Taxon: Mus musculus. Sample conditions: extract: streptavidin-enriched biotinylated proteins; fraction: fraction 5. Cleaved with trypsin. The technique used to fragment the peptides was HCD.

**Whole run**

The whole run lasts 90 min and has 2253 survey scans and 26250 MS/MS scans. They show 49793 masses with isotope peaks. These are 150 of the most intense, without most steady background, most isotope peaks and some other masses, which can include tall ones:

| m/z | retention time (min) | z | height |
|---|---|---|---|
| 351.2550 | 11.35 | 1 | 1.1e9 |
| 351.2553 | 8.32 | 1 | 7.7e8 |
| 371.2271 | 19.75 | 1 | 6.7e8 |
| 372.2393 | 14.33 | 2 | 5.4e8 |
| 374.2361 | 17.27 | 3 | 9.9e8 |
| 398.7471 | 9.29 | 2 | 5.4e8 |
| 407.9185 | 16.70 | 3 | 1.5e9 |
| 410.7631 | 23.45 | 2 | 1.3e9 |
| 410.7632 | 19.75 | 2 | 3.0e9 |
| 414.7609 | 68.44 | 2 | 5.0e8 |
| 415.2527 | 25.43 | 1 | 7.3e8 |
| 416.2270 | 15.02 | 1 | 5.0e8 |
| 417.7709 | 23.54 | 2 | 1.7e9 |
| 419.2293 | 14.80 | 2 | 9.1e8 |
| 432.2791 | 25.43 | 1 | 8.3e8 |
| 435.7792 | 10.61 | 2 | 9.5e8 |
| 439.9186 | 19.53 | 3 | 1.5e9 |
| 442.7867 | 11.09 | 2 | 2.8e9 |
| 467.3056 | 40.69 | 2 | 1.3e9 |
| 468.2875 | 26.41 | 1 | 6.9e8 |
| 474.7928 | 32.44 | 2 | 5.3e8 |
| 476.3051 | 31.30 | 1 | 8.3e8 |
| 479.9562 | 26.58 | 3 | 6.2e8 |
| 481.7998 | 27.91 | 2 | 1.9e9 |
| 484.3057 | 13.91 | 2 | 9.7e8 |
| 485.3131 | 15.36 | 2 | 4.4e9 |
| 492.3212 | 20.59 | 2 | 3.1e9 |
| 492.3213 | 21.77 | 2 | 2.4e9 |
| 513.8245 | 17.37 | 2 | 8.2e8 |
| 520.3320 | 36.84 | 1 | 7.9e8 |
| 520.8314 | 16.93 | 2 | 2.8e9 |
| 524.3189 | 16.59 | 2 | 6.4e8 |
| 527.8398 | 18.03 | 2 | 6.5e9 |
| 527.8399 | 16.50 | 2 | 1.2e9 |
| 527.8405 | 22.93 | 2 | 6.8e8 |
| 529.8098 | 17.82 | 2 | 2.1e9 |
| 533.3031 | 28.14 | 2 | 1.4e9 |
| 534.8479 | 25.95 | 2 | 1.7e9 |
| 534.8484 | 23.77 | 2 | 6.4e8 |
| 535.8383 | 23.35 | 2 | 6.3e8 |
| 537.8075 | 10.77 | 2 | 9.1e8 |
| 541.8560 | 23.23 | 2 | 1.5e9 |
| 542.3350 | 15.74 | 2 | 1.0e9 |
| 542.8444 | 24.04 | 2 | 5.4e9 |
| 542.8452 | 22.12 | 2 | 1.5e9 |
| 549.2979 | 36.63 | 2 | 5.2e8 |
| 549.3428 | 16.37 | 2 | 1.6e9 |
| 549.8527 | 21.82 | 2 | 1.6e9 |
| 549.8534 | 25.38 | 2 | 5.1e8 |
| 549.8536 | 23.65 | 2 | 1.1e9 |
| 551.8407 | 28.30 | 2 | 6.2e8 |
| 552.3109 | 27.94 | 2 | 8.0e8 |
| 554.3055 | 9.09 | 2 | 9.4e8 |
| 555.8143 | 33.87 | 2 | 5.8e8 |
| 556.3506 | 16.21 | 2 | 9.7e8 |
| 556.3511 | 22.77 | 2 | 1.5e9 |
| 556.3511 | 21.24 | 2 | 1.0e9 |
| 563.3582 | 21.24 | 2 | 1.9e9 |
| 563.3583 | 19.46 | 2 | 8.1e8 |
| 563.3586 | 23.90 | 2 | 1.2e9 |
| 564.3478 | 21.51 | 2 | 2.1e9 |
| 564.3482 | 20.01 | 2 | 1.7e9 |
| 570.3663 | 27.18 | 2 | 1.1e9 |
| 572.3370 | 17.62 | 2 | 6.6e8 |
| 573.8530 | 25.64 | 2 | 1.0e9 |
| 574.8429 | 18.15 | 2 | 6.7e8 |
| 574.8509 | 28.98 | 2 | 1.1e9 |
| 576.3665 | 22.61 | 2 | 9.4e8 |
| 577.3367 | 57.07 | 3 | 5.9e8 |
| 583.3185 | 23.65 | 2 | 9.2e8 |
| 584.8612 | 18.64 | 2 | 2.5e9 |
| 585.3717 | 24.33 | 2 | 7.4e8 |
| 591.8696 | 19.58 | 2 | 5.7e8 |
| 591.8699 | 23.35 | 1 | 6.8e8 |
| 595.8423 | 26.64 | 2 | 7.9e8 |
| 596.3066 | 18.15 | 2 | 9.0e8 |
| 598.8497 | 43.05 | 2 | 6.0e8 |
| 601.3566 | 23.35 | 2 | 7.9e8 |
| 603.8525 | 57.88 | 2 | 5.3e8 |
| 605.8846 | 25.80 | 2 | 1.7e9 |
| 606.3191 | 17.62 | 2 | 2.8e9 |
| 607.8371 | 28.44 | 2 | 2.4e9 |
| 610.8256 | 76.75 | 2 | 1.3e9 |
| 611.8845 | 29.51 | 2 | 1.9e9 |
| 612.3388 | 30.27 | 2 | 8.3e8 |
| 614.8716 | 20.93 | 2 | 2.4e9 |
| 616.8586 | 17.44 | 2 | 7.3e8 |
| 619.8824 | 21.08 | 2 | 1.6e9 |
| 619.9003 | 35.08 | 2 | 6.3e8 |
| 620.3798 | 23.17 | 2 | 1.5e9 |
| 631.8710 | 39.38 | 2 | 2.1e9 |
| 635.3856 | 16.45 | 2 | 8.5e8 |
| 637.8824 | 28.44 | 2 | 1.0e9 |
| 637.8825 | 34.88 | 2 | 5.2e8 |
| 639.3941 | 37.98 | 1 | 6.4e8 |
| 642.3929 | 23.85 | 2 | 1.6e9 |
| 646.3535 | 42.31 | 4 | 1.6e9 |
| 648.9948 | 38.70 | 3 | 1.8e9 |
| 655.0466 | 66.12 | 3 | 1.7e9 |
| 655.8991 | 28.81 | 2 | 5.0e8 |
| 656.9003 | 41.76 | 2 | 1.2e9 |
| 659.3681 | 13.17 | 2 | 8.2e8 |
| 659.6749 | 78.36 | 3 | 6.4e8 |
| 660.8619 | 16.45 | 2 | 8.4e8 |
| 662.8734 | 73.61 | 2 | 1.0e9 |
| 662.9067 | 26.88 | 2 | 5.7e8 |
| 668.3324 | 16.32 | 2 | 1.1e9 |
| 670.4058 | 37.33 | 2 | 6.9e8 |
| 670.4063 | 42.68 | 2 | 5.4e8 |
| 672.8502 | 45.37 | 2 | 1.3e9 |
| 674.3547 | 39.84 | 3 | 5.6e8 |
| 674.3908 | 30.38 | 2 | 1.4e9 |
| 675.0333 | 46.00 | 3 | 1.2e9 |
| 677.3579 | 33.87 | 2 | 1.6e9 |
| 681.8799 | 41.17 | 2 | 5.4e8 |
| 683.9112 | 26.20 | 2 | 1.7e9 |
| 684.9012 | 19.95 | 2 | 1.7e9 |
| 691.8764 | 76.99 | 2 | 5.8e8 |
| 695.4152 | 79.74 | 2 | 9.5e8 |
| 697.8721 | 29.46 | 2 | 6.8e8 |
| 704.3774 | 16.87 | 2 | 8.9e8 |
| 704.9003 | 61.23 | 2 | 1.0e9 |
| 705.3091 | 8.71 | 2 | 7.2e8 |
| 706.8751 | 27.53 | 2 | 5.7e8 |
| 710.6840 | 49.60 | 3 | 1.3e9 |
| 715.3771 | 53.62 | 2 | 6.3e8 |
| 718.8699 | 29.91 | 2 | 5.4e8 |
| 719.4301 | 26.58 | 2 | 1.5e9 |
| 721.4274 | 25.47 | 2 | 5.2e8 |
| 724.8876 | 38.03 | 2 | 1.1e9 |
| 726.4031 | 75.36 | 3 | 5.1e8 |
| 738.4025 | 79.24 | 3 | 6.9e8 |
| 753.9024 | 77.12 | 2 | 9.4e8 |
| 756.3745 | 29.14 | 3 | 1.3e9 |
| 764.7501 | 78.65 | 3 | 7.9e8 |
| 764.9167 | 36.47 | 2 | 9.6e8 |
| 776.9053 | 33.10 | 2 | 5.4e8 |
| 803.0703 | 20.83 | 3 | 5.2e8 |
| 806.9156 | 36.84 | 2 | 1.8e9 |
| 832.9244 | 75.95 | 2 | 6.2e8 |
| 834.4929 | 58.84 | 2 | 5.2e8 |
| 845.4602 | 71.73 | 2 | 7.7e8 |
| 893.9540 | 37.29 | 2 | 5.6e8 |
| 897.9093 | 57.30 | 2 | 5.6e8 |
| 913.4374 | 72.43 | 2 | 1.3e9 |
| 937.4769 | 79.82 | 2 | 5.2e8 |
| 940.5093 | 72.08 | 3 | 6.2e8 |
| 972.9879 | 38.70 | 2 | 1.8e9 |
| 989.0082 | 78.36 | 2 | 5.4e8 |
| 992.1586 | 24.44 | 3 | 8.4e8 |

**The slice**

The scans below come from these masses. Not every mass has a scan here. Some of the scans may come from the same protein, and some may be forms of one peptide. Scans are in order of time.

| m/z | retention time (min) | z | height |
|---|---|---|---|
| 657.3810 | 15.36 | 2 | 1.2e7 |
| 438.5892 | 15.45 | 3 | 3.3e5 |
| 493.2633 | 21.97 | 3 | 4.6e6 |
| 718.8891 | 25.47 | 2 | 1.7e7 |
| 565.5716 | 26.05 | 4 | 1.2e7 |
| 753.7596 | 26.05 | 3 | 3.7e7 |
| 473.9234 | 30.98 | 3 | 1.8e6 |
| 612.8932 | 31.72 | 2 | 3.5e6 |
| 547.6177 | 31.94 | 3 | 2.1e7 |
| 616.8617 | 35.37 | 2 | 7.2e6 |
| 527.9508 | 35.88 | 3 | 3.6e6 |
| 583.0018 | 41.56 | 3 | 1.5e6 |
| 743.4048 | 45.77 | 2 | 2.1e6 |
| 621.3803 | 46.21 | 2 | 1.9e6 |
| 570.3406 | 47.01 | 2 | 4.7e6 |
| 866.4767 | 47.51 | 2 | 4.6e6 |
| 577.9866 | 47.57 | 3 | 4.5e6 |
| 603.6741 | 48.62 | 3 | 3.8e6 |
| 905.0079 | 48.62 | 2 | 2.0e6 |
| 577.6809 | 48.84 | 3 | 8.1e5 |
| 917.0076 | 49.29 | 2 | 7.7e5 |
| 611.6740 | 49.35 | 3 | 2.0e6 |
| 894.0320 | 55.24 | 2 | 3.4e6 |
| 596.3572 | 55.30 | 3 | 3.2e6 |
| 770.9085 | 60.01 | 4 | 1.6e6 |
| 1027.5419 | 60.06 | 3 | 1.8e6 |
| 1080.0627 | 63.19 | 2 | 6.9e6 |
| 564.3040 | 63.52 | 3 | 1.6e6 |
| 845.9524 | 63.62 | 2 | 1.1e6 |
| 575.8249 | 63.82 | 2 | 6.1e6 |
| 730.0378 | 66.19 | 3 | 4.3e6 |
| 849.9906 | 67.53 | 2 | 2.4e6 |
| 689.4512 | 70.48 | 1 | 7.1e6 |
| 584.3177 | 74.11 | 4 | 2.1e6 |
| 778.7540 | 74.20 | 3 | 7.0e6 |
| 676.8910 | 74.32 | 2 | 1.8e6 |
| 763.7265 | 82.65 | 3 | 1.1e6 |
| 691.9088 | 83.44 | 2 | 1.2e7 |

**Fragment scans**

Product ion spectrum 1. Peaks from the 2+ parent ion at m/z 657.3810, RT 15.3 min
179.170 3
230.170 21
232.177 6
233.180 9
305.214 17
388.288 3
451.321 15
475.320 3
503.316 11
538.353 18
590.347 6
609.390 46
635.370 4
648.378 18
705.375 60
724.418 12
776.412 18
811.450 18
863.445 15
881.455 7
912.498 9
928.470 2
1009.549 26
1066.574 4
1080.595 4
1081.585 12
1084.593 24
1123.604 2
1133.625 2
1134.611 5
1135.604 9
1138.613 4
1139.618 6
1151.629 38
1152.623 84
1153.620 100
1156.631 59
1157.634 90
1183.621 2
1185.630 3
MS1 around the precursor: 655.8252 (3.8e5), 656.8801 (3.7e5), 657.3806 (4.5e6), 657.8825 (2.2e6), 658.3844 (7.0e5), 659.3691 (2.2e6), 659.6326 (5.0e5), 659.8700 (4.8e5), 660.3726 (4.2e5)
Proposed peptides:
* [+304.2071]-PTSDASK[+304.2071] [0.99]
Peak annotations:
ion	m/z
y1	451.321
y2	538.353
y3	609.390
y4	724.418
y5	811.450
y6	912.498
b2	503.316
b3	590.347
b4	705.375
b5	776.412
b6	863.445
a2	475.320
precursor-H2O++	648.378
tag ion	305.214

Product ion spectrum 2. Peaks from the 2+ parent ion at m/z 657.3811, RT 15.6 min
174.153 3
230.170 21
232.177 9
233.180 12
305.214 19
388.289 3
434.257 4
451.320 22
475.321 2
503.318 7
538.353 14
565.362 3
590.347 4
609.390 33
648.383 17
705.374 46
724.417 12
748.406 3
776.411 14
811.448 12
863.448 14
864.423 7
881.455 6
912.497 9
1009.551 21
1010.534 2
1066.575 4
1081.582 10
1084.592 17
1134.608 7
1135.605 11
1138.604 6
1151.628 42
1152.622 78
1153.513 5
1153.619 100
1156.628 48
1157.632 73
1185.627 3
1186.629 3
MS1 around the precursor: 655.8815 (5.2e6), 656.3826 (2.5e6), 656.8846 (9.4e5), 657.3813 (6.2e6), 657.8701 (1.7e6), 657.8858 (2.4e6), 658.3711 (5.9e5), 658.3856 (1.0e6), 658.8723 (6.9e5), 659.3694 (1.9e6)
Same precursor as scan 1 and at about the same time. Shared peaks include that scan's b5, b6, y1, y2, y3, y4, y5 and y6.
Proposed peptides:
* [+304.2071]-PTSDASK[+304.2071] [0.99]
Peak annotations:
ion	m/z
y1	451.320
y2	538.353
y3	609.390
y4	724.417
y5	811.448
y6	912.497
b2	503.318
b3	590.347
b4	705.374
b5	776.411
b6	863.448
a2	475.321
precursor-H2O++	648.383
tag ion	305.214

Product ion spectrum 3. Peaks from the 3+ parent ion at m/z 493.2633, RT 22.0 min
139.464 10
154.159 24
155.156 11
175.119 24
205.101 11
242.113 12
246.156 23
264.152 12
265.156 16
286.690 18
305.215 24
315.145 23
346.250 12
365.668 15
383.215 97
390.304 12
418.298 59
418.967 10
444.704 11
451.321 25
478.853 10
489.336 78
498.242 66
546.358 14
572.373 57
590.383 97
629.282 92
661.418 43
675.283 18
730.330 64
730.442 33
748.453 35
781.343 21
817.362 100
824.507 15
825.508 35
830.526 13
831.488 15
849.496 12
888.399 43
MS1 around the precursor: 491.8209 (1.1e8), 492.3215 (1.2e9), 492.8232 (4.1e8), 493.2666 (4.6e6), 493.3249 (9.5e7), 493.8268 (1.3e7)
Proposed peptides:
* [+304.2071]-LATASTMDHAR [0.99]
Peak annotations:
ion	m/z
y1	175.119
y2	246.156
y3	383.215
y4	498.242
y5	629.282
y5++	315.145
y6	730.330
y6++	365.668
y7	817.362
y8	888.399
y8++	444.704
b1	418.298
b2	489.336
b3	590.383
b4	661.418
b5	748.453
b6	849.496
b3-H2O	572.373
b5-H2O	730.442
b6-H2O	831.488
a1	390.304
tag ion	305.215

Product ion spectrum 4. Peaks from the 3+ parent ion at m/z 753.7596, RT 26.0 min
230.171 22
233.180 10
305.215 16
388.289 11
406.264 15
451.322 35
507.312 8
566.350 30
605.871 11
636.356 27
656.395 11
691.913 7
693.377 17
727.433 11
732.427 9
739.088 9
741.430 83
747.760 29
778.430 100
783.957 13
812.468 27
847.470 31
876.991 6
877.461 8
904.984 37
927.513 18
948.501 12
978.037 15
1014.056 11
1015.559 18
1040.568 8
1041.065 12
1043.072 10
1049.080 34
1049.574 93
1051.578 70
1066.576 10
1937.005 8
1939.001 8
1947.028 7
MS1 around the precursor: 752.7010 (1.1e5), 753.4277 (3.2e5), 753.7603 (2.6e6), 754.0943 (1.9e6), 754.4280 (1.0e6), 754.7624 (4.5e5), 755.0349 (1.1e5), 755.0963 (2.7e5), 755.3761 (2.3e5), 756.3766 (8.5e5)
Proposed peptides:
* [+304.2071]-TTEGPSATK[+304.2071]PDDK[+304.2071] [0.99]
Peak annotations:
ion	m/z
y1	451.322
y2	566.350
y4	778.430
y5++	605.871
y6++	656.395
y7++	691.913
y9++	783.957
y10++	812.468
y11++	876.991
y12++	927.513
b1	406.264
b2	507.312
b3	636.356
b4	693.377
b6	877.461
b7	948.501
b9++	741.430
b11++	847.470
b12++	904.984
b9-H2O++	732.427
precursor-H2O+++	747.760
tag ion	305.215

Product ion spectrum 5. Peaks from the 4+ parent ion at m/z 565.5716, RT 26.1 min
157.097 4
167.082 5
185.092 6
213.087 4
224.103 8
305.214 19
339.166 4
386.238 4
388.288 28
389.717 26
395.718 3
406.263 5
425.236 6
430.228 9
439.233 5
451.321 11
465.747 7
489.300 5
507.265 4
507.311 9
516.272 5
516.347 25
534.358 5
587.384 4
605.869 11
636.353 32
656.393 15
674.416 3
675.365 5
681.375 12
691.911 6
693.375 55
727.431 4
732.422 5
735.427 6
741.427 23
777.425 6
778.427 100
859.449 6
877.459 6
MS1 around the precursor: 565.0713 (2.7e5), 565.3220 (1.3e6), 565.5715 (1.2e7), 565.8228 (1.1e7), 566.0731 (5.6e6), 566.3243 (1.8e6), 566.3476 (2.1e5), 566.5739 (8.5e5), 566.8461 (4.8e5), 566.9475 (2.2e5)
Same neutral mass as scan 4, at another charge and at about the same time. The peaks in common include scan 4's b4, b6, b9++, y1, y4, y5++, y6++ and y7++.
Proposed peptides:
* [+304.2071]-TTEGPSATK[+304.2071]PDDK[+304.2071] [0.99]
Peak annotations:
ion	m/z
y1	451.321
y3	681.375
y4	778.427
y4++	389.717
y5++	605.869
y6++	656.393
y7++	691.911
y8++	735.427
b1	406.263
b2	507.311
b3	636.353
b4	693.375
b6	877.459
b9++	741.427
b2-H2O	489.300
b4-H2O	675.365
b6-H2O	859.449
b9-H2O++	732.422
PS-CO internal	157.097
PS-H2O internal	167.082
PS internal	185.092
PD internal	213.087
TK[+304.2071]-H2O internal	516.347
TK[+304.2071] internal	534.358
tag ion	305.214

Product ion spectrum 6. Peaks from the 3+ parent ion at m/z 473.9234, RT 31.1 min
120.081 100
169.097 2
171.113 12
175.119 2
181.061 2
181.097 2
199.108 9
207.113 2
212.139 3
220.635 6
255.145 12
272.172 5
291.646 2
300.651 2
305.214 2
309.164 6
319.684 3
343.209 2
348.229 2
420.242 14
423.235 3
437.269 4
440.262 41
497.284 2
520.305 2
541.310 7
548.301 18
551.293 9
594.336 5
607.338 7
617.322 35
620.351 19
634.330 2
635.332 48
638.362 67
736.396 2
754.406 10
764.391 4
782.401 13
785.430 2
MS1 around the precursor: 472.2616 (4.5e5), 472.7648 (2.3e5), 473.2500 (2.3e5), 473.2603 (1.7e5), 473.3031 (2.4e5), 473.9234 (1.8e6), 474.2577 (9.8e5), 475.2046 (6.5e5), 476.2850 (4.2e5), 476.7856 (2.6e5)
Proposed peptides:
* [+304.2071]-DQSFPTPAPR [0.99]
Peak annotations:
ion	m/z
y1	175.119
y2	272.172
y3	343.209
y4	440.262
y4++	220.635
y5	541.310
y6	638.362
y6++	319.684
y7	785.430
b1	420.242
b2	548.301
b3	635.332
b4	782.401
y2-NH3	255.145
y4-NH3	423.235
y6-H2O	620.351
b3-H2O	617.322
b4-H2O	764.391
a2	520.305
a3	607.338
a4	754.406
PA internal	169.097
PT-CO internal	171.113
PT-H2O internal	181.097
PT internal	199.108
immonium F	120.081
tag ion	305.214

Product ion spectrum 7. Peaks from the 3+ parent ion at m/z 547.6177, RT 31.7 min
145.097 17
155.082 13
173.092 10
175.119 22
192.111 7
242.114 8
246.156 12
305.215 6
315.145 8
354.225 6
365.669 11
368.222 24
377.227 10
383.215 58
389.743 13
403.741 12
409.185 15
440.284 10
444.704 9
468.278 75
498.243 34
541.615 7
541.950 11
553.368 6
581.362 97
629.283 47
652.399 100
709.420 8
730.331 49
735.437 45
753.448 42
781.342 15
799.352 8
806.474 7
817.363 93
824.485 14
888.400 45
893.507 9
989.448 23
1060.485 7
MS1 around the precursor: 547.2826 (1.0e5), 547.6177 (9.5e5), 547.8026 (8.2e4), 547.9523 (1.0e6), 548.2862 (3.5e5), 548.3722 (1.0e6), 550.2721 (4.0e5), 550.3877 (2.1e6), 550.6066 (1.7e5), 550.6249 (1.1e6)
Compared with scan 3, the neutral mass is about 163.06 Da heavier. Recurring here: that scan's y4, y5, y5++, y6, y6++, y7, y8 and y8++. Shifted by that mass: that scan's b1 to 581.362 (b2 here), b2 to 652.399 (b3 here), b3 to 753.448 (b4 here), b4 to 824.485 (b5 here).
Proposed peptides:
* [+304.2071]-YLATASTMDHAR [0.99]
Peak annotations:
ion	m/z
y1	175.119
y2	246.156
y3	383.215
y3++	192.111
y4	498.243
y5	629.283
y5++	315.145
y6	730.331
y6++	365.669
y7	817.363
y7++	409.185
y8	888.400
y8++	444.704
y9	989.448
y10	1060.485
b1	468.278
b2	581.362
b3	652.399
b4	753.448
b5	824.485
y7-H2O	799.352
b4-H2O	735.437
b5-H2O	806.474
b6-H2O	893.507
a1	440.284
a2	553.368
precursor-H2O+++	541.615
AT-CO internal	145.097
AT-H2O internal	155.082
AT internal	173.092
tag ion	305.215
precursor-H2O+++ 13C	541.950

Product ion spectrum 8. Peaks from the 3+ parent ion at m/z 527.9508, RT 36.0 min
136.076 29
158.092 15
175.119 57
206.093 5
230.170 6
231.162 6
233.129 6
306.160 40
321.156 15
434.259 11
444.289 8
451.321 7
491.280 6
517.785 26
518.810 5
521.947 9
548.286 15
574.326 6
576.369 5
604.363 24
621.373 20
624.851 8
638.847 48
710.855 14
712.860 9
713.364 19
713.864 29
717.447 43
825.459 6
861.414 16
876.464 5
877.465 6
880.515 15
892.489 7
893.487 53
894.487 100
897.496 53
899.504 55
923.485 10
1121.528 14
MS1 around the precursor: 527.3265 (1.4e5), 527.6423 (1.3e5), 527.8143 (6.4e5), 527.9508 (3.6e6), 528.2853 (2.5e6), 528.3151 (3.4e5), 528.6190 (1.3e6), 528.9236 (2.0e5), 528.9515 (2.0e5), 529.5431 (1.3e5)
Proposed peptides:
* [+304.2071]-RPYPTDLEMR [0.99]
Peak annotations:
ion	m/z
y1	175.119
y2	306.160
y4	548.286
y7	861.414
y9	1121.528
b1++	231.162
b6++	517.785
b7++	574.326
b8++	638.847
y1-NH3	158.092
precursor-H2O+++	521.947
immonium Y	136.076

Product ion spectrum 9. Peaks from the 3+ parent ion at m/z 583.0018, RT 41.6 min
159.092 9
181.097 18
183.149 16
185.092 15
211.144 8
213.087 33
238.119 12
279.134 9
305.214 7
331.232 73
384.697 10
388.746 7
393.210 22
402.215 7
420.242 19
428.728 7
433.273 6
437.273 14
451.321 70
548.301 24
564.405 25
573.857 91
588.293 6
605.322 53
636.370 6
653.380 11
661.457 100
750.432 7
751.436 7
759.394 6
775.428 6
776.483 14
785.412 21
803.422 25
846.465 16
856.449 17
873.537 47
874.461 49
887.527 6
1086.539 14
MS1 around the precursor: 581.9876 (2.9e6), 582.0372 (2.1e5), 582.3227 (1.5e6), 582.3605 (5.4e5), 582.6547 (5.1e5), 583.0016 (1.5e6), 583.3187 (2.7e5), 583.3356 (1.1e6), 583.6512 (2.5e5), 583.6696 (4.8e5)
Proposed peptides:
* [+304.2071]-DQGPTAPDPLK[+304.2071] [0.99]
Peak annotations:
ion	m/z
y1	451.321
y2	564.405
y3	661.457
y3++	331.232
y4	776.483
y4++	388.746
y5	873.537
y5++	437.273
b1	420.242
b2	548.301
b3	605.322
b5	803.422
b6	874.461
b8	1086.539
b3-NH3	588.293
b5-H2O	785.412
b6-H2O	856.449
a5	775.428
a6	846.465
PL-CO internal	183.149
PD-CO internal	185.092
PL internal	211.144
PD internal	213.087
tag ion	305.214

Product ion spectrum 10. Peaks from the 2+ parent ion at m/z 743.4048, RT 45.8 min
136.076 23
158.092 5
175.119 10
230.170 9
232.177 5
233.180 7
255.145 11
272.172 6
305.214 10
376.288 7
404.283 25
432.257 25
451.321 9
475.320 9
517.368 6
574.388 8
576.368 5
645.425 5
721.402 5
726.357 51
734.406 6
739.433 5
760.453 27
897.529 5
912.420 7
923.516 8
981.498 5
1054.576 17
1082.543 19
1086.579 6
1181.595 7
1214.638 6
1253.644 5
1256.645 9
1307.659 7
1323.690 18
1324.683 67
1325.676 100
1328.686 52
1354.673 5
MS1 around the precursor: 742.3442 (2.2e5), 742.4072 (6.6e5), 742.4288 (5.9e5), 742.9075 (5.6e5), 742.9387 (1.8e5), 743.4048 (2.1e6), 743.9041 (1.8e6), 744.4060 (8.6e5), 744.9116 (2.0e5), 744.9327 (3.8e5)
Proposed peptides:
* [+304.2071]-GLVADYYQPR [0.99]
Peak annotations:
ion	m/z
y1	175.119
y2	272.172
y5	726.357
y7	912.420
b2	475.320
b3	574.388
b4	645.425
b5	760.453
b6	923.516
b7	1086.579
b8	1214.638
y1-NH3	158.092
y2-NH3	255.145
precursor-H2O++	734.406
immonium Y	136.076
tag ion	305.214

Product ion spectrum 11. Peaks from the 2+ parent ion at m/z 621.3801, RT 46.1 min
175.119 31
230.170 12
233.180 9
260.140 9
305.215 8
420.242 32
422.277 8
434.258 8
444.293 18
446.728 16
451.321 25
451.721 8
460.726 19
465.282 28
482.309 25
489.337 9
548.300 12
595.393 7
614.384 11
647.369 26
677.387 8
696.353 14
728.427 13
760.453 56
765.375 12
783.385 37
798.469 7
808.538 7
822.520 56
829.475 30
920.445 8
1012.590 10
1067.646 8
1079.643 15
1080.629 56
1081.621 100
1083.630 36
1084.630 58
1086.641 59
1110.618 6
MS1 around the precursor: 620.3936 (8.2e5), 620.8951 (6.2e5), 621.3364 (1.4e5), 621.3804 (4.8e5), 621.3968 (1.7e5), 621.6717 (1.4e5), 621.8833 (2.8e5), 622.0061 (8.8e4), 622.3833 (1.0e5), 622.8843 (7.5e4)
Proposed peptides:
* [+304.2071]-DQVLPPLR [0.99]
Peak annotations:
ion	m/z
y1	175.119
y4	482.309
y5	595.393
y7	822.520
b1	420.242
b2	548.300
b3	647.369
b4	760.453
b7	1067.646
y4-NH3	465.282
tag ion	305.215

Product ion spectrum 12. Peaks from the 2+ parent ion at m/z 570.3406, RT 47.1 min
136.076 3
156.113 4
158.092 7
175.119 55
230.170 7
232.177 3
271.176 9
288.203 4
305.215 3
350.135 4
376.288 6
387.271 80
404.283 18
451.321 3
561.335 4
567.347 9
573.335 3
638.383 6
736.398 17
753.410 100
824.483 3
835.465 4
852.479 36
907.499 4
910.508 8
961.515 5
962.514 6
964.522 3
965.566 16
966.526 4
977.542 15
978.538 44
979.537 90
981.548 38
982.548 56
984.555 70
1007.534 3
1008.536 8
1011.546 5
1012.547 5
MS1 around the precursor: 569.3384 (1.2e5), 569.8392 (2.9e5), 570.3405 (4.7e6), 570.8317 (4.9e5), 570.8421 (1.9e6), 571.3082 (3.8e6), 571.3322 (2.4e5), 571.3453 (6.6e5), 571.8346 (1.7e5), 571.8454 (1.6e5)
Proposed peptides:
* [+304.2071]-VYADVLR [0.99]
Peak annotations:
ion	m/z
y1	175.119
y2	288.203
y3	387.271
y5	573.335
y6	736.398
b1	404.283
b2	567.347
b3	638.383
b4	753.410
b5	852.479
b6	965.566
y1-NH3	158.092
y2-NH3	271.176
a1	376.288
a5	824.483
precursor-H2O++	561.335
YAD internal	350.135
immonium Y	136.076
tag ion	305.215

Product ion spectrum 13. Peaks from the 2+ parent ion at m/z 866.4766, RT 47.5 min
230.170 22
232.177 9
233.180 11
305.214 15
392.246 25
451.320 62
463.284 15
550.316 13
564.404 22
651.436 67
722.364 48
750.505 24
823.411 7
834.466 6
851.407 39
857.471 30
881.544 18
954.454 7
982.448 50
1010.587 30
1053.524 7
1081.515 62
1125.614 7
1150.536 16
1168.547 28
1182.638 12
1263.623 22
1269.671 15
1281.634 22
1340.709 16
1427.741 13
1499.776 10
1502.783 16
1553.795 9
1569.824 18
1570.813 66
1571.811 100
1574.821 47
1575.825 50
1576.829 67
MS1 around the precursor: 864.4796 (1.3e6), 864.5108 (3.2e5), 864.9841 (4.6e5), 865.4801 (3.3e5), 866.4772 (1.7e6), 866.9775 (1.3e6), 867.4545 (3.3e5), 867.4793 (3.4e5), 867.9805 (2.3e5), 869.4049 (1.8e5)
Proposed peptides:
* [+304.2071]-SASGDEMVSLK[+304.2071] [0.99]
Peak annotations:
ion	m/z
y1	451.320
y2	564.404
y3	651.436
y4	750.505
y5	881.544
y6	1010.587
y7	1125.614
y8	1182.638
y9	1269.671
y10	1340.709
b1	392.246
b2	463.284
b3	550.316
b5	722.364
b6	851.407
b7	982.448
b8	1081.515
b9	1168.547
b10	1281.634
b9-H2O	1150.536
b10-H2O	1263.623
a6	823.411
a7	954.454
a8	1053.524
precursor-H2O++	857.471
tag ion	305.214

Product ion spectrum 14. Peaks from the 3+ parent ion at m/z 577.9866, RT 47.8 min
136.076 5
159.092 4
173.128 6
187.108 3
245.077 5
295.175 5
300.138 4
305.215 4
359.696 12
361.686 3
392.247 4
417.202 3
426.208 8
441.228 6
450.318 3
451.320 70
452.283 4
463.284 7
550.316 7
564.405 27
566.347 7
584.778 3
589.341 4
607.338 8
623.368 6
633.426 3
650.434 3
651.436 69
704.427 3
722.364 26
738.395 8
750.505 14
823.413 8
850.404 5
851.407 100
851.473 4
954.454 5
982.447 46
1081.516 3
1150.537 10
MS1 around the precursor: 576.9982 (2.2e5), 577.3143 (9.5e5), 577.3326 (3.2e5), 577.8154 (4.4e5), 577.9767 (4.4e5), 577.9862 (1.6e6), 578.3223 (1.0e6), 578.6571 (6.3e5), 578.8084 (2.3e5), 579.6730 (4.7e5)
The same neutral mass as scan 13, in a different charge state and at about the same time. The peaks in common include that scan's b5, b6, b7, b8, y1, y2, y3 and y4.
Proposed peptides:
* [+304.2071]-SASGDEMVSLK[+304.2071] [0.99]
Peak annotations:
ion	m/z
y1	451.320
y2	564.405
y3	651.436
y4	750.505
b1	392.247
b2	463.284
b3	550.316
b4	607.338
b5	722.364
b6	851.407
b7	982.447
b8	1081.516
y3-H2O	633.426
b9-H2O	1150.537
a6	823.413
a7	954.454
VS internal	187.108
DE internal	245.077
tag ion	305.215

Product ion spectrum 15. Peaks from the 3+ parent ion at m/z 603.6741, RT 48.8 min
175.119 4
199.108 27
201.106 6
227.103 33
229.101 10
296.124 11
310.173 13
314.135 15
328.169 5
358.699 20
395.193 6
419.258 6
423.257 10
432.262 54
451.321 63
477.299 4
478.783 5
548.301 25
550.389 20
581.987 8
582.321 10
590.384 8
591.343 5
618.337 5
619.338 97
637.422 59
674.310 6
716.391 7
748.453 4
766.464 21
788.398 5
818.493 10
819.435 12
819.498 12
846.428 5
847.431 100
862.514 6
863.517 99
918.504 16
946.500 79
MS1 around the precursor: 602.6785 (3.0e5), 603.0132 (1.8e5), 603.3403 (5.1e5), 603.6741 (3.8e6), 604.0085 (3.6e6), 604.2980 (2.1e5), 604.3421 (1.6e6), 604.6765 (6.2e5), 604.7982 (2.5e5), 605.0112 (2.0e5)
Proposed peptides:
* [+304.2071]-NEAPMVPESVK[+304.2071] [0.99]
Peak annotations:
ion	m/z
y1	451.321
y2	550.389
y3	637.422
y4	766.464
y5	863.517
y5++	432.262
b1	419.258
b2	548.301
b3	619.338
b4	716.391
b5	847.431
b6	946.500
y4-H2O	748.453
y5-H2O++	423.257
a3	591.343
a5	819.435
a6	918.504
PE-CO internal	199.108
PM-CO internal	201.106
PE internal	227.103
PM internal	229.101
PES-H2O internal	296.124
PES internal	314.135
PMV internal	328.169

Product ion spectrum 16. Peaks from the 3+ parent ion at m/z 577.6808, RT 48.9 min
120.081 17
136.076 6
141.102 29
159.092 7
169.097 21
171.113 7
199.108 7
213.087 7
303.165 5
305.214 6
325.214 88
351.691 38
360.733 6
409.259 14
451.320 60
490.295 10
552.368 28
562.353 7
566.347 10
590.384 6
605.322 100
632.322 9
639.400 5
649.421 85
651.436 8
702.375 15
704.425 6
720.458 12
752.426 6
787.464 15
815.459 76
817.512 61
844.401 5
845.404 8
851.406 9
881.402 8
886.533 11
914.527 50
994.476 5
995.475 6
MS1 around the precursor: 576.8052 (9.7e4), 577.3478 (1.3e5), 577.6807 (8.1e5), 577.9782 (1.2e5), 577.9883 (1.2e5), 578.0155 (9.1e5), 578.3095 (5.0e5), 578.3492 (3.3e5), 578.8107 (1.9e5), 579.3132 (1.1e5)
Proposed peptides:
* [+304.2071]-GQDPLVPAPTK[+304.2071] [0.99]
Peak annotations:
ion	m/z
y1	451.320
y2	552.368
y3	649.421
y3++	325.214
y4	720.458
y4++	360.733
y5	817.512
y5++	409.259
b2	490.295
b3	605.322
b4	702.375
b5	815.459
b6	914.527
a5	787.464
a6	886.533
PA-CO internal	141.102
PA internal	169.097
PT-CO internal	171.113
PT internal	199.108
DP internal	213.087
tag ion	305.214

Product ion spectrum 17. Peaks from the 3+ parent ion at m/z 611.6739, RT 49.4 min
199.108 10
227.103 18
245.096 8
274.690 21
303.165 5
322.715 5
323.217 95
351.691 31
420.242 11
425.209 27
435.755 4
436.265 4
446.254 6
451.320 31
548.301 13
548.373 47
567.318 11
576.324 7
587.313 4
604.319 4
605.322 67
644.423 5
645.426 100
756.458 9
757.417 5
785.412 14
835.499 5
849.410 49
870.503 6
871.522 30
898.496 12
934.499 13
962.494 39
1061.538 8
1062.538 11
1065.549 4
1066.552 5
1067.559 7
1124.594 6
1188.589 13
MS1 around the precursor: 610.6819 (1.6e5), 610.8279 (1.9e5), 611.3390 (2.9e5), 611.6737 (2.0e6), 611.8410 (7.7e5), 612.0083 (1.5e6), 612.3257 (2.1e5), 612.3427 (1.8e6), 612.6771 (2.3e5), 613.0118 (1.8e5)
Proposed peptides:
* [+304.2071]-DQGPM[+15.9949]LPEPPK[+304.2071] [0.99]
Peak annotations:
ion	m/z
y1	451.320
y2	548.373
y2++	274.690
y3	645.426
y3++	323.217
y5	871.522
y5++	436.265
b1	420.242
b2	548.301
b3	605.322
b5	849.410
b6	962.494
b8	1188.589
y4-H2O	756.458
b3-H2O	587.313
b5-CH4SO	785.412
b6-CH4SO	898.496
b8-CH4SO	1124.594
a6	934.499
PE-CO internal	199.108
PE internal	227.103
PM[+15.9949] internal	245.096

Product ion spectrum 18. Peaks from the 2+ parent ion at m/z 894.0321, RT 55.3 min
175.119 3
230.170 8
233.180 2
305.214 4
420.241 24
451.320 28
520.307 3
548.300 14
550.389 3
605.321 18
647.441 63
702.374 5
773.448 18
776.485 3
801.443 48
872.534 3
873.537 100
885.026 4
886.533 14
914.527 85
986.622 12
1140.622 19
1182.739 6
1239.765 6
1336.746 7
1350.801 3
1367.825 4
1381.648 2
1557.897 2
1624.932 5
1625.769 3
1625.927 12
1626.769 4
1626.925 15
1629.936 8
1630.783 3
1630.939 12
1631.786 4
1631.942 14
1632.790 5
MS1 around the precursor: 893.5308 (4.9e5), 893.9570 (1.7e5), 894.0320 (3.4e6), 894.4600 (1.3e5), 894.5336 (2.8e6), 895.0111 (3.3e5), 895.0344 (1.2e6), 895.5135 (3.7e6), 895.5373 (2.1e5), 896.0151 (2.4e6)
Proposed peptides:
* [+304.2071]-N[+0.9840]QGPVIPEPVK[+304.2071] [0.99]
Peak annotations:
ion	m/z
y1	451.320
y2	550.389
y3	647.441
y4	776.485
y5	873.537
y6	986.622
y8	1182.739
y9	1239.765
y10	1367.825
b1	420.241
b2	548.300
b3	605.321
b4	702.374
b5	801.443
b6	914.527
b8	1140.622
b10	1336.746
y10-NH3	1350.801
a2	520.307
a5	773.448
a6	886.533
precursor-H2O++	885.026
tag ion	305.214

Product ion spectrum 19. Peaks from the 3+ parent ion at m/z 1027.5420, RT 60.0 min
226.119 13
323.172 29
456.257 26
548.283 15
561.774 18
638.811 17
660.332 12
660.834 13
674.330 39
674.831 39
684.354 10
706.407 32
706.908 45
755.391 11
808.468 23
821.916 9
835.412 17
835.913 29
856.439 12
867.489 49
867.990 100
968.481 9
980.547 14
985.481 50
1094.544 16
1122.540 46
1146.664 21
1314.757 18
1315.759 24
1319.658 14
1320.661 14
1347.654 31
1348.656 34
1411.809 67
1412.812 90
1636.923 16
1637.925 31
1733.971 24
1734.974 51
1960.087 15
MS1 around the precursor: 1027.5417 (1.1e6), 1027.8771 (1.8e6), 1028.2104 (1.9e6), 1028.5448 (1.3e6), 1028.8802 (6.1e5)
Proposed peptides:
* [+304.2071]-YSEATEHPGAPPQPPAPLQPALAPPSR [0.99]
Peak annotations:
ion	m/z
y4	456.257
y8	808.468
y11	1146.664
y13	1314.757
y14	1411.809
y14++	706.407
y16	1636.923
y17	1733.971
y17++	867.489
b3	684.354
b4	755.391
b5	856.439
b6	985.481
b7	1122.540
b7++	561.774
b9++	638.811
b10	1347.654
b10++	674.330
b13++	835.412
a7	1094.544
a10	1319.658
PQ internal	226.119
PPQ internal	323.172
PGAPPQ internal	548.283
b10++ 13C	674.831
y14++ 13C	706.908
b13++ 13C	835.913
y17++ 13C	867.990
y13 13C	1315.759
a10 13C	1320.661
b10 13C	1348.656
y14 13C	1412.812
y16 13C	1637.925

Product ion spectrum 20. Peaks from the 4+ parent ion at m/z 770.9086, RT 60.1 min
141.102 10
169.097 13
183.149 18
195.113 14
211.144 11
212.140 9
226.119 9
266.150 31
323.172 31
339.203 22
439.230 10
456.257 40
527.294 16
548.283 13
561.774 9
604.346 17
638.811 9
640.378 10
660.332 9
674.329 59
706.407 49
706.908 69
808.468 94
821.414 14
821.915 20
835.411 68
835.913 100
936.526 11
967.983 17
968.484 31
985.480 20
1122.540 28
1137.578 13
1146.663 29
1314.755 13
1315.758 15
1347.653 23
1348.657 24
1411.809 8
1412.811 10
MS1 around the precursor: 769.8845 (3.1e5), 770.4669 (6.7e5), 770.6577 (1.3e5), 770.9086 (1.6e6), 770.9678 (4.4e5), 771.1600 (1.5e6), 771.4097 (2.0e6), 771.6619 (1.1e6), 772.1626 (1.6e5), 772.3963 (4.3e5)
Same neutral mass as scan 19, at another charge and at about the same time. The peaks in common include scan 19's b10++, b13++, y4, y8, y11, y13, y14 and y14++.
Proposed peptides:
* [+304.2071]-YSEATEHPGAPPQPPAPLQPALAPPSR [0.90]
Peak annotations:
ion	m/z
y4	456.257
y5	527.294
y6	640.378
y8	808.468
y9	936.526
y11	1146.663
y13	1314.755
y14	1411.809
y14++	706.407
b6	985.480
b7	1122.540
b7++	561.774
b9++	638.811
b10	1347.653
b10++	674.329
b13++	835.411
b16++	967.983
y4-NH3	439.230
AP-CO internal	141.102
AP internal	169.097
PL-CO internal	183.149
PP internal	195.113
PL internal	211.144
PQ internal	226.119
APP internal	266.150
PPQ internal	323.172
PLQ internal	339.203
PGAPPQ internal	548.283
PPAPLQ internal	604.346
y14++ 13C	706.908
b13++ 13C	835.913
b16++ 13C	968.484
y13 13C	1315.758
b10 13C	1348.657
y14 13C	1412.811

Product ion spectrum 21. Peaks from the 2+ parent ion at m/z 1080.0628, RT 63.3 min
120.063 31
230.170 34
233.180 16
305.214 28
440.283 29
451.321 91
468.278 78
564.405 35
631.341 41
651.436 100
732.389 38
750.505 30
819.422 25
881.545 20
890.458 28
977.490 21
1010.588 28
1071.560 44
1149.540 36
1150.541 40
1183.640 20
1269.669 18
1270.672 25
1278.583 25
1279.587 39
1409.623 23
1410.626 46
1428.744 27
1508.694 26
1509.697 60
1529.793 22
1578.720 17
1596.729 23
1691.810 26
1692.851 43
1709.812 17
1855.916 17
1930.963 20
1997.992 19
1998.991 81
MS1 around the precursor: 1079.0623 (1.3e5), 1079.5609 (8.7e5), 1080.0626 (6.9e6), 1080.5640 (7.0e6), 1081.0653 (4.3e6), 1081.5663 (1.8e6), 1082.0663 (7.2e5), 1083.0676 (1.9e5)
Against scan 13, this peptide measures about 427.17 Da heavier. The peaks in common include scan 13's y1, y2, y3, y4, y5, y6 and y9. Moved by the same mass: scan 13's b1 to 819.422 (b4 here), b2 to 890.458 (b5 here), b3 to 977.490 (b6 here), b5 to 1149.540 (b8 here), b6 to 1278.583 (b9 here).
Proposed peptides:
* [+304.2071]-YYTSASGDEMVSLK[+304.2071] [0.99]
Peak annotations:
ion	m/z
y1	451.321
y2	564.405
y3	651.436
y4	750.505
y5	881.545
y6	1010.588
y9	1269.669
b1	468.278
b2	631.341
b3	732.389
b4	819.422
b5	890.458
b6	977.490
b8	1149.540
b9	1278.583
b10	1409.623
b11	1508.694
a1	440.283
precursor-NH3++	1071.560
tag ion	305.214
b8 13C	1150.541
y9 13C	1270.672

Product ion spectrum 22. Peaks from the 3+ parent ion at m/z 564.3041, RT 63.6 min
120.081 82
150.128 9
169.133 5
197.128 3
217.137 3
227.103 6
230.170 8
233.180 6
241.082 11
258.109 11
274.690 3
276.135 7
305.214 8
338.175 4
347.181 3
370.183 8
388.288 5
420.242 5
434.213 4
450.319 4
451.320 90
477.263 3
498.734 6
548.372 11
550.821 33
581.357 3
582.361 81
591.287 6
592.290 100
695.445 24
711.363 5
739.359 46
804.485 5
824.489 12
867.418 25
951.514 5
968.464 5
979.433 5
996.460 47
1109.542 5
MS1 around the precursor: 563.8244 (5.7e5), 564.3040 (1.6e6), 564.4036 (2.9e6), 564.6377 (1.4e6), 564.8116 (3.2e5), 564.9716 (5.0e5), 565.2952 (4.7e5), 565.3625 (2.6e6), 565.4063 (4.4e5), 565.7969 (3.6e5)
Proposed peptides:
* [+304.2071]-DGDFQELMK[+304.2071] [0.99]
Peak annotations:
ion	m/z
y1	451.320
y2	582.361
y3	695.445
y4	824.489
b1	420.242
b2	477.263
b3	592.290
b4	739.359
b5	867.418
b6	996.460
b7	1109.542
b6-NH3	979.433
a4	711.363
a6	968.464
QE internal	258.109
FQ internal	276.135
immonium F	120.081
tag ion	305.214

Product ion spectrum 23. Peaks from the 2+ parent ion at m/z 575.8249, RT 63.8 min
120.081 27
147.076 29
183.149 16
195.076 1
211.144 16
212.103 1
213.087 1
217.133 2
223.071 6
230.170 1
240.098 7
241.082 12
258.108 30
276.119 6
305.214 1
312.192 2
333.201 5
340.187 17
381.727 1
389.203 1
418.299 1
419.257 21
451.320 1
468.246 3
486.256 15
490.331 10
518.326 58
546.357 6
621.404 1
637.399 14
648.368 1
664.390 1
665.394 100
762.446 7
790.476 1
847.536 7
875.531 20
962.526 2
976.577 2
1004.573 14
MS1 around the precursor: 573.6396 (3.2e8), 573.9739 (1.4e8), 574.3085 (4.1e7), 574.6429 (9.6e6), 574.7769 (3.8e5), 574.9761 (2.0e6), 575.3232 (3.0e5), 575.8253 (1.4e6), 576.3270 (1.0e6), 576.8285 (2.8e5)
Proposed peptides:
* [+304.2071]-NVFPLEQ [0.99]
Peak annotations:
ion	m/z
y1	147.076
y2	276.119
y3	389.203
y4	486.256
b1	419.257
b2	518.326
b3	665.394
b4	762.446
b5	875.531
b6	1004.573
y2-H2O	258.108
y4-H2O	468.246
b3-NH3	648.368
a2	490.331
a3	637.399
a5	847.536
a6	976.577
PL-CO internal	183.149
PL internal	211.144
PLE internal	340.187
immonium F	120.081
tag ion	305.214

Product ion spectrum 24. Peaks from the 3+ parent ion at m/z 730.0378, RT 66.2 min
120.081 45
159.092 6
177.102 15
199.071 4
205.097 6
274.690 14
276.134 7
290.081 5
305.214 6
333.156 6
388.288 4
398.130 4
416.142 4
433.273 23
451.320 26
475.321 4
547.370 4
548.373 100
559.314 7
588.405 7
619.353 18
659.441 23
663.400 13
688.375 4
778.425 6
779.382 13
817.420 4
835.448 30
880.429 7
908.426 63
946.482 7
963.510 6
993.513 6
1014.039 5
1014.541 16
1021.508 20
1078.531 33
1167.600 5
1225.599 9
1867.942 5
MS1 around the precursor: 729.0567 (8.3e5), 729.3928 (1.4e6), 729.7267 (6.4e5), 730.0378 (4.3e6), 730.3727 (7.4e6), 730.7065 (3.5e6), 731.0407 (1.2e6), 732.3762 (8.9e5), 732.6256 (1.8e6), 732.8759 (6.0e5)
Proposed peptides:
* [+304.2071]-QWC[+57.0215]EIGFQGDDPK[+304.2071] [0.99]
Peak annotations:
ion	m/z
y1	451.320
y2	548.373
y2++	274.690
y3	663.400
y4	778.425
y5	835.448
y6	963.510
y8	1167.600
b1	433.273
b2	619.353
b3	779.382
b4	908.426
b5	1021.508
b6	1078.531
b7	1225.599
y6-NH3	946.482
a4	880.429
a5	993.513
GF-CO internal	177.102
GF internal	205.097
FQ internal	276.134
C[+57.0215]E internal	290.081
GFQ internal	333.156
QGDD internal	416.142
immonium F	120.081
immonium W	159.092
tag ion	305.214

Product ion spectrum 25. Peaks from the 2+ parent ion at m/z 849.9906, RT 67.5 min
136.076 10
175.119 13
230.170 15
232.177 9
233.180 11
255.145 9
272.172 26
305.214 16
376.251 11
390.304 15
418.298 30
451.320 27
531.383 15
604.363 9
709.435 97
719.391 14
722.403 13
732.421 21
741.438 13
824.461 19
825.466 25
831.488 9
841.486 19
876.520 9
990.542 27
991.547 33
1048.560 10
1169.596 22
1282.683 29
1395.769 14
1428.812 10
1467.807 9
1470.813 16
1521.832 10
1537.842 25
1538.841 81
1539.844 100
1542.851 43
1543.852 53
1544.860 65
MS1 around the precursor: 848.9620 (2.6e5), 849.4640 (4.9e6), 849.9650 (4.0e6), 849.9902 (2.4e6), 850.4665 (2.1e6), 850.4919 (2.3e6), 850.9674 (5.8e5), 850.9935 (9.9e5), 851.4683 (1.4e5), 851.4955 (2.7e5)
Proposed peptides:
* [+304.2071]-LLTQDDGPALVPR [0.99]
Peak annotations:
ion	m/z
y1	175.119
y2	272.172
y7	709.435
y8	824.461
b1	418.298
b2	531.383
b6	990.542
y2-NH3	255.145
a1	390.304
tag ion	305.214
b6 13C	991.547

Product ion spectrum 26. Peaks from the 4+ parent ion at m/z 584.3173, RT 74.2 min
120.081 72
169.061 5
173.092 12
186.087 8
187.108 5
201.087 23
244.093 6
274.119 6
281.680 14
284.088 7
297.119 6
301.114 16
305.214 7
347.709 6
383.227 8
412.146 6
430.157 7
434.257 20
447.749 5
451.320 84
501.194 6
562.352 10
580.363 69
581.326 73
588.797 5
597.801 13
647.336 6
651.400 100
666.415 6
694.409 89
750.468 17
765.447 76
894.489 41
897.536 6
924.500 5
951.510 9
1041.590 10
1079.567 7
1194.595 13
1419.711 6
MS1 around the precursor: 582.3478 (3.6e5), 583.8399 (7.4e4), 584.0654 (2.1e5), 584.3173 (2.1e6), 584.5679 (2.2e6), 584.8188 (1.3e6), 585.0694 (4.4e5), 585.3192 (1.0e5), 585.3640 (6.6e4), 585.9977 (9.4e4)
Proposed peptides:
* [+304.2071]-EFLAEGQDVGSFVAEK[+304.2071] [0.99]
Peak annotations:
ion	m/z
y1	451.320
y2	580.363
y3	651.400
y4	750.468
y5	897.536
y7	1041.590
b1	434.257
b2	581.326
b3	694.409
b4	765.447
b5	894.489
b6	951.510
b7	1079.567
b8	1194.595
y2-H2O	562.352
y2-H2O++	281.680
b11-H2O	1419.711
a3	666.415
AE-CO internal	173.092
GQ internal	186.087
AE internal	201.087
QD internal	244.093
GQD internal	301.114
EGQD internal	430.157
immonium F	120.081
tag ion	305.214

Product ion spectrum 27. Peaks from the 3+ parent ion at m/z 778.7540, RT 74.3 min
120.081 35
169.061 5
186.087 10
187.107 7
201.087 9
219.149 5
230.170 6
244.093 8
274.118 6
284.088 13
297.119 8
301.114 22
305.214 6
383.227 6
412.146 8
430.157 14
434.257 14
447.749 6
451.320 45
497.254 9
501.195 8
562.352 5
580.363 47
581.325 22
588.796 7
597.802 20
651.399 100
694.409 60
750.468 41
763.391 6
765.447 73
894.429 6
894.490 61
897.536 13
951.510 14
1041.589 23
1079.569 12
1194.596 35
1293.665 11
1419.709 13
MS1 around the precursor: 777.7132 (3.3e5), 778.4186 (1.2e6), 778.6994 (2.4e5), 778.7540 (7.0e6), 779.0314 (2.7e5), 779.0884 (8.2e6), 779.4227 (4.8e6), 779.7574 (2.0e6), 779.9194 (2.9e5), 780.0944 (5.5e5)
Same neutral mass as scan 26, at another charge and at about the same time. Shared peaks include scan 26's b7, b8, y1, y2, y3, y4, y5 and y7.
Proposed peptides:
* [+304.2071]-EFLAEGQDVGSFVAEK[+304.2071] [0.99]
Peak annotations:
ion	m/z
y1	451.320
y2	580.363
y3	651.399
y4	750.468
y5	897.536
y7	1041.589
b1	434.257
b2	581.325
b3	694.409
b4	765.447
b5	894.490
b6	951.510
b7	1079.569
b8	1194.596
b9	1293.665
y2-H2O	562.352
b11-H2O	1419.709
GQ internal	186.087
AE internal	201.087
QD internal	244.093
GQD internal	301.114
EGQD internal	430.157
immonium F	120.081
tag ion	305.214

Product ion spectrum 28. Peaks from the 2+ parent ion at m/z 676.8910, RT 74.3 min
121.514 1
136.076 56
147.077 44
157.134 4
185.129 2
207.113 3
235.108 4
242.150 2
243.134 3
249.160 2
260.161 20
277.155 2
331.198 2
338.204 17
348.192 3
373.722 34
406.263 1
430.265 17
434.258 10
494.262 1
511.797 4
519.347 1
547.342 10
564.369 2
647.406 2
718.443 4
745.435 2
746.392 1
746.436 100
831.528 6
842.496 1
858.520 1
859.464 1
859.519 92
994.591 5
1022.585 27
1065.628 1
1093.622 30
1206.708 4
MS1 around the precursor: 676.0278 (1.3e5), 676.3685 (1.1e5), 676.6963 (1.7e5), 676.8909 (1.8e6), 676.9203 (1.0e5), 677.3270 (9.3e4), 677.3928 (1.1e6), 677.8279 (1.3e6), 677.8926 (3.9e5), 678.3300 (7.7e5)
Proposed peptides:
* [+304.2071]-ELQALYALQ [0.99]
Peak annotations:
ion	m/z
y1	147.077
y2	260.161
y3	331.198
y4	494.262
b1	434.258
b2	547.342
b4	746.436
b5	859.519
b6	1022.585
b7	1093.622
b8	1206.708
y2-H2O	242.150
y2-NH3	243.134
b5-NH3	842.496
a1	406.263
a2	519.347
a3	647.406
a4	718.443
a5	831.528
a6	994.591
a7	1065.628
AL-CO internal	157.134
AL internal	185.129
YA-CO internal	207.113
YA internal	235.108
LY-CO internal	249.160
LY internal	277.155
ALY internal	348.192
immonium Y	136.076

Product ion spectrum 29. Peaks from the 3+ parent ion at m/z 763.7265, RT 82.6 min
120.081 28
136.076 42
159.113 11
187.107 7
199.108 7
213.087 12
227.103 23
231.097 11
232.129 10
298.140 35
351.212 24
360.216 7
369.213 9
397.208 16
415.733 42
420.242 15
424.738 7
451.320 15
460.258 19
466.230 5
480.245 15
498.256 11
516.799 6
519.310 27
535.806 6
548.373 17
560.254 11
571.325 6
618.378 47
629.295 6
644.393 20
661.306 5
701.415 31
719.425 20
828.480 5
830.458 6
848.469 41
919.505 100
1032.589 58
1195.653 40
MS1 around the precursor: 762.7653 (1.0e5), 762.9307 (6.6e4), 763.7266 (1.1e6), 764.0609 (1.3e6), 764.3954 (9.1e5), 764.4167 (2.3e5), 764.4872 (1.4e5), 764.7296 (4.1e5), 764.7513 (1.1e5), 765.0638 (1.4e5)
Proposed peptides: not identified

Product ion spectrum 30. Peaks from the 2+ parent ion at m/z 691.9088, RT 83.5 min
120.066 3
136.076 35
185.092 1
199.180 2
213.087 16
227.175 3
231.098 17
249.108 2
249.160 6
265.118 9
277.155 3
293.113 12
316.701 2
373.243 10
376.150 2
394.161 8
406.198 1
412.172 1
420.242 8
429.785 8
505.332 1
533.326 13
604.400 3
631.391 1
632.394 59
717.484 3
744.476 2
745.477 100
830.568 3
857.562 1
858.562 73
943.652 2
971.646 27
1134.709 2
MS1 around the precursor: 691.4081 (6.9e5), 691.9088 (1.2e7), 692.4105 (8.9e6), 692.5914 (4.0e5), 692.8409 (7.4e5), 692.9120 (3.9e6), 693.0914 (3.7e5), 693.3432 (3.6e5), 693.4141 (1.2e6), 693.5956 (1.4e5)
Proposed peptides:
* [+304.2071]-DLVILLYET [0.99]
Peak annotations:
ion	m/z
y1	120.066
y2	249.108
y3	412.172
b1	420.242
b2	533.326
b3	632.394
b4	745.477
b5	858.562
b6	971.646
b7	1134.709
y2-H2O	231.098
y3-H2O	394.161
a2	505.332
a3	604.400
a4	717.484
a5	830.568
a6	943.652
IL-CO internal	199.180
IL internal	227.175
LY-CO internal	249.160
YE-CO internal	265.118
LY internal	277.155
YE internal	293.113
LYE internal	406.198
immonium Y	136.076

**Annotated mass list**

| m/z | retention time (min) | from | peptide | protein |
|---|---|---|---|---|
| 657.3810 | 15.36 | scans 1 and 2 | [+304.2071]-PTSDASK[+304.2071] | Map6 |
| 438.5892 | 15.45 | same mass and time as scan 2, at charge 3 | [+304.2071]-PTSDASK[+304.2071] | Map6 |
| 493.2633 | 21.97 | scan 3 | [+304.2071]-LATASTMDHAR | Mbp |
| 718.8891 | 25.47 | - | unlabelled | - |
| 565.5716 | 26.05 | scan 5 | [+304.2071]-TTEGPSATK[+304.2071]PDDK[+304.2071] | Map6 |
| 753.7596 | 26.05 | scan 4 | [+304.2071]-TTEGPSATK[+304.2071]PDDK[+304.2071] | Map6 |
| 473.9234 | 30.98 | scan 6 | [+304.2071]-DQSFPTPAPR | Map6 |
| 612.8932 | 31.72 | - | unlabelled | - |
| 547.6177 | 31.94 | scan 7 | [+304.2071]-YLATASTMDHAR | Mbp |
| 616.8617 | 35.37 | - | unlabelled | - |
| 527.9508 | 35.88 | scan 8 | [+304.2071]-RPYPTDLEMR | Med4 |
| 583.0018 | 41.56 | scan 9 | [+304.2071]-DQGPTAPDPLK[+304.2071] | Map6 |
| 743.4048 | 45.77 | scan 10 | [+304.2071]-GLVADYYQPR | Naglu |
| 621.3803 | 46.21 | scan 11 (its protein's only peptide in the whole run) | [+304.2071]-DQVLPPLR | Ric8b (rests on one peptide) |
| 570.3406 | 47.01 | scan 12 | [+304.2071]-VYADVLR | Cops7a |
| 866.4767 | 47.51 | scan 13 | [+304.2071]-SASGDEMVSLK[+304.2071] | Hsp90aa1 |
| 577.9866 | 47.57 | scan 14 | [+304.2071]-SASGDEMVSLK[+304.2071] | Hsp90aa1 |
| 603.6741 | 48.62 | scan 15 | [+304.2071]-NEAPMVPESVK[+304.2071] | Map6 |
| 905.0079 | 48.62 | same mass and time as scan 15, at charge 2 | [+304.2071]-NEAPMVPESVK[+304.2071] | Map6 |
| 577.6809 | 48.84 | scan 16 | [+304.2071]-GQDPLVPAPTK[+304.2071] | Map6 |
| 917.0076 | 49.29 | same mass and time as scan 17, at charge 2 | [+304.2071]-DQGPM[+15.9949]LPEPPK[+304.2071] | Map6 |
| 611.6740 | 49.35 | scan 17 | [+304.2071]-DQGPM[+15.9949]LPEPPK[+304.2071] | Map6 |
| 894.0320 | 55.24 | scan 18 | [+304.2071]-N[+0.9840]QGPVIPEPVK[+304.2071] | Map6 |
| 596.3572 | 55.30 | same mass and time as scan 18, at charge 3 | [+304.2071]-N[+0.9840]QGPVIPEPVK[+304.2071] | Map6 |
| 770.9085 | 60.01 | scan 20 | [+304.2071]-YSEATEHPGAPPQPPAPLQPALAPPSR | Map6 |
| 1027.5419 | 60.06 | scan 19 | [+304.2071]-YSEATEHPGAPPQPPAPLQPALAPPSR | Map6 |
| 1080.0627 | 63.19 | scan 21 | [+304.2071]-YYTSASGDEMVSLK[+304.2071] | Hsp90aa1 |
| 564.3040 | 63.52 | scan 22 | [+304.2071]-DGDFQELMK[+304.2071] | Med4 |
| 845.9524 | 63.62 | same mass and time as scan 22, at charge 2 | [+304.2071]-DGDFQELMK[+304.2071] | Med4 |
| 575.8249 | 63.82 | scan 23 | [+304.2071]-NVFPLEQ | Naglu |
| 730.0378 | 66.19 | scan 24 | [+304.2071]-QWC[+57.0215]EIGFQGDDPK[+304.2071] | Elmod1 |
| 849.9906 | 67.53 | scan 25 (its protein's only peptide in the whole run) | [+304.2071]-LLTQDDGPALVPR | Iba57 (rests on one peptide) |
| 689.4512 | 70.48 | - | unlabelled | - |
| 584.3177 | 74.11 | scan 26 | [+304.2071]-EFLAEGQDVGSFVAEK[+304.2071] | Eif4g1 |
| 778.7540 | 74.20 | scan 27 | [+304.2071]-EFLAEGQDVGSFVAEK[+304.2071] | Eif4g1 |
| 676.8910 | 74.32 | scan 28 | [+304.2071]-ELQALYALQ | Eif4g1 (or a close relative) |
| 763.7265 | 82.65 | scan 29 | unlabelled | - |
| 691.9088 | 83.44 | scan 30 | [+304.2071]-DLVILLYET | Hsp90aa1 |

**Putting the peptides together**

- Scans 1, 2, 4, 5, 6, 9, 15, 16, 17, 18, 19 and 20: 9 peptides of Microtubule-associated protein 6 (Map6, Q7TSJ2). These scans cover residues 33-59, 541-553, 573-579, 707-716, 751-761, 797-807, 819-829 and 852-873 of its 906 residues.
- Scans 3 and 7: 2 peptides of Myelin basic protein (Mbp, P04370). These scans cover residues 146-157 of its 250 residues.
- Scans 8 and 22: 2 peptides of Mediator of RNA polymerase II transcription subunit 4 (Med4, Q9CQA5). These scans cover residues 73-81 and 174-183 of its 270 residues.
- Scans 10 and 23: 2 peptides of Alpha-N-acetylglucosaminidase (Naglu, O88325). These scans cover residues 663-672 and 698-704 of its 739 residues.
- Scans 13, 14, 21 and 30: 3 peptides of Heat shock protein HSP 90-alpha (Hsp90aa1, P07901). These scans cover residues 466-479 and 662-670 of its 733 residues.
- Scans 26, 27 and 28: 2 peptides of Eukaryotic translation initiation factor 4 gamma 1 (Eif4g1, Q6NZJ6). These scans cover residues 1405-1420 and 1521-1529 of its 1600 residues. 1 of the peptides could also come from a close relative.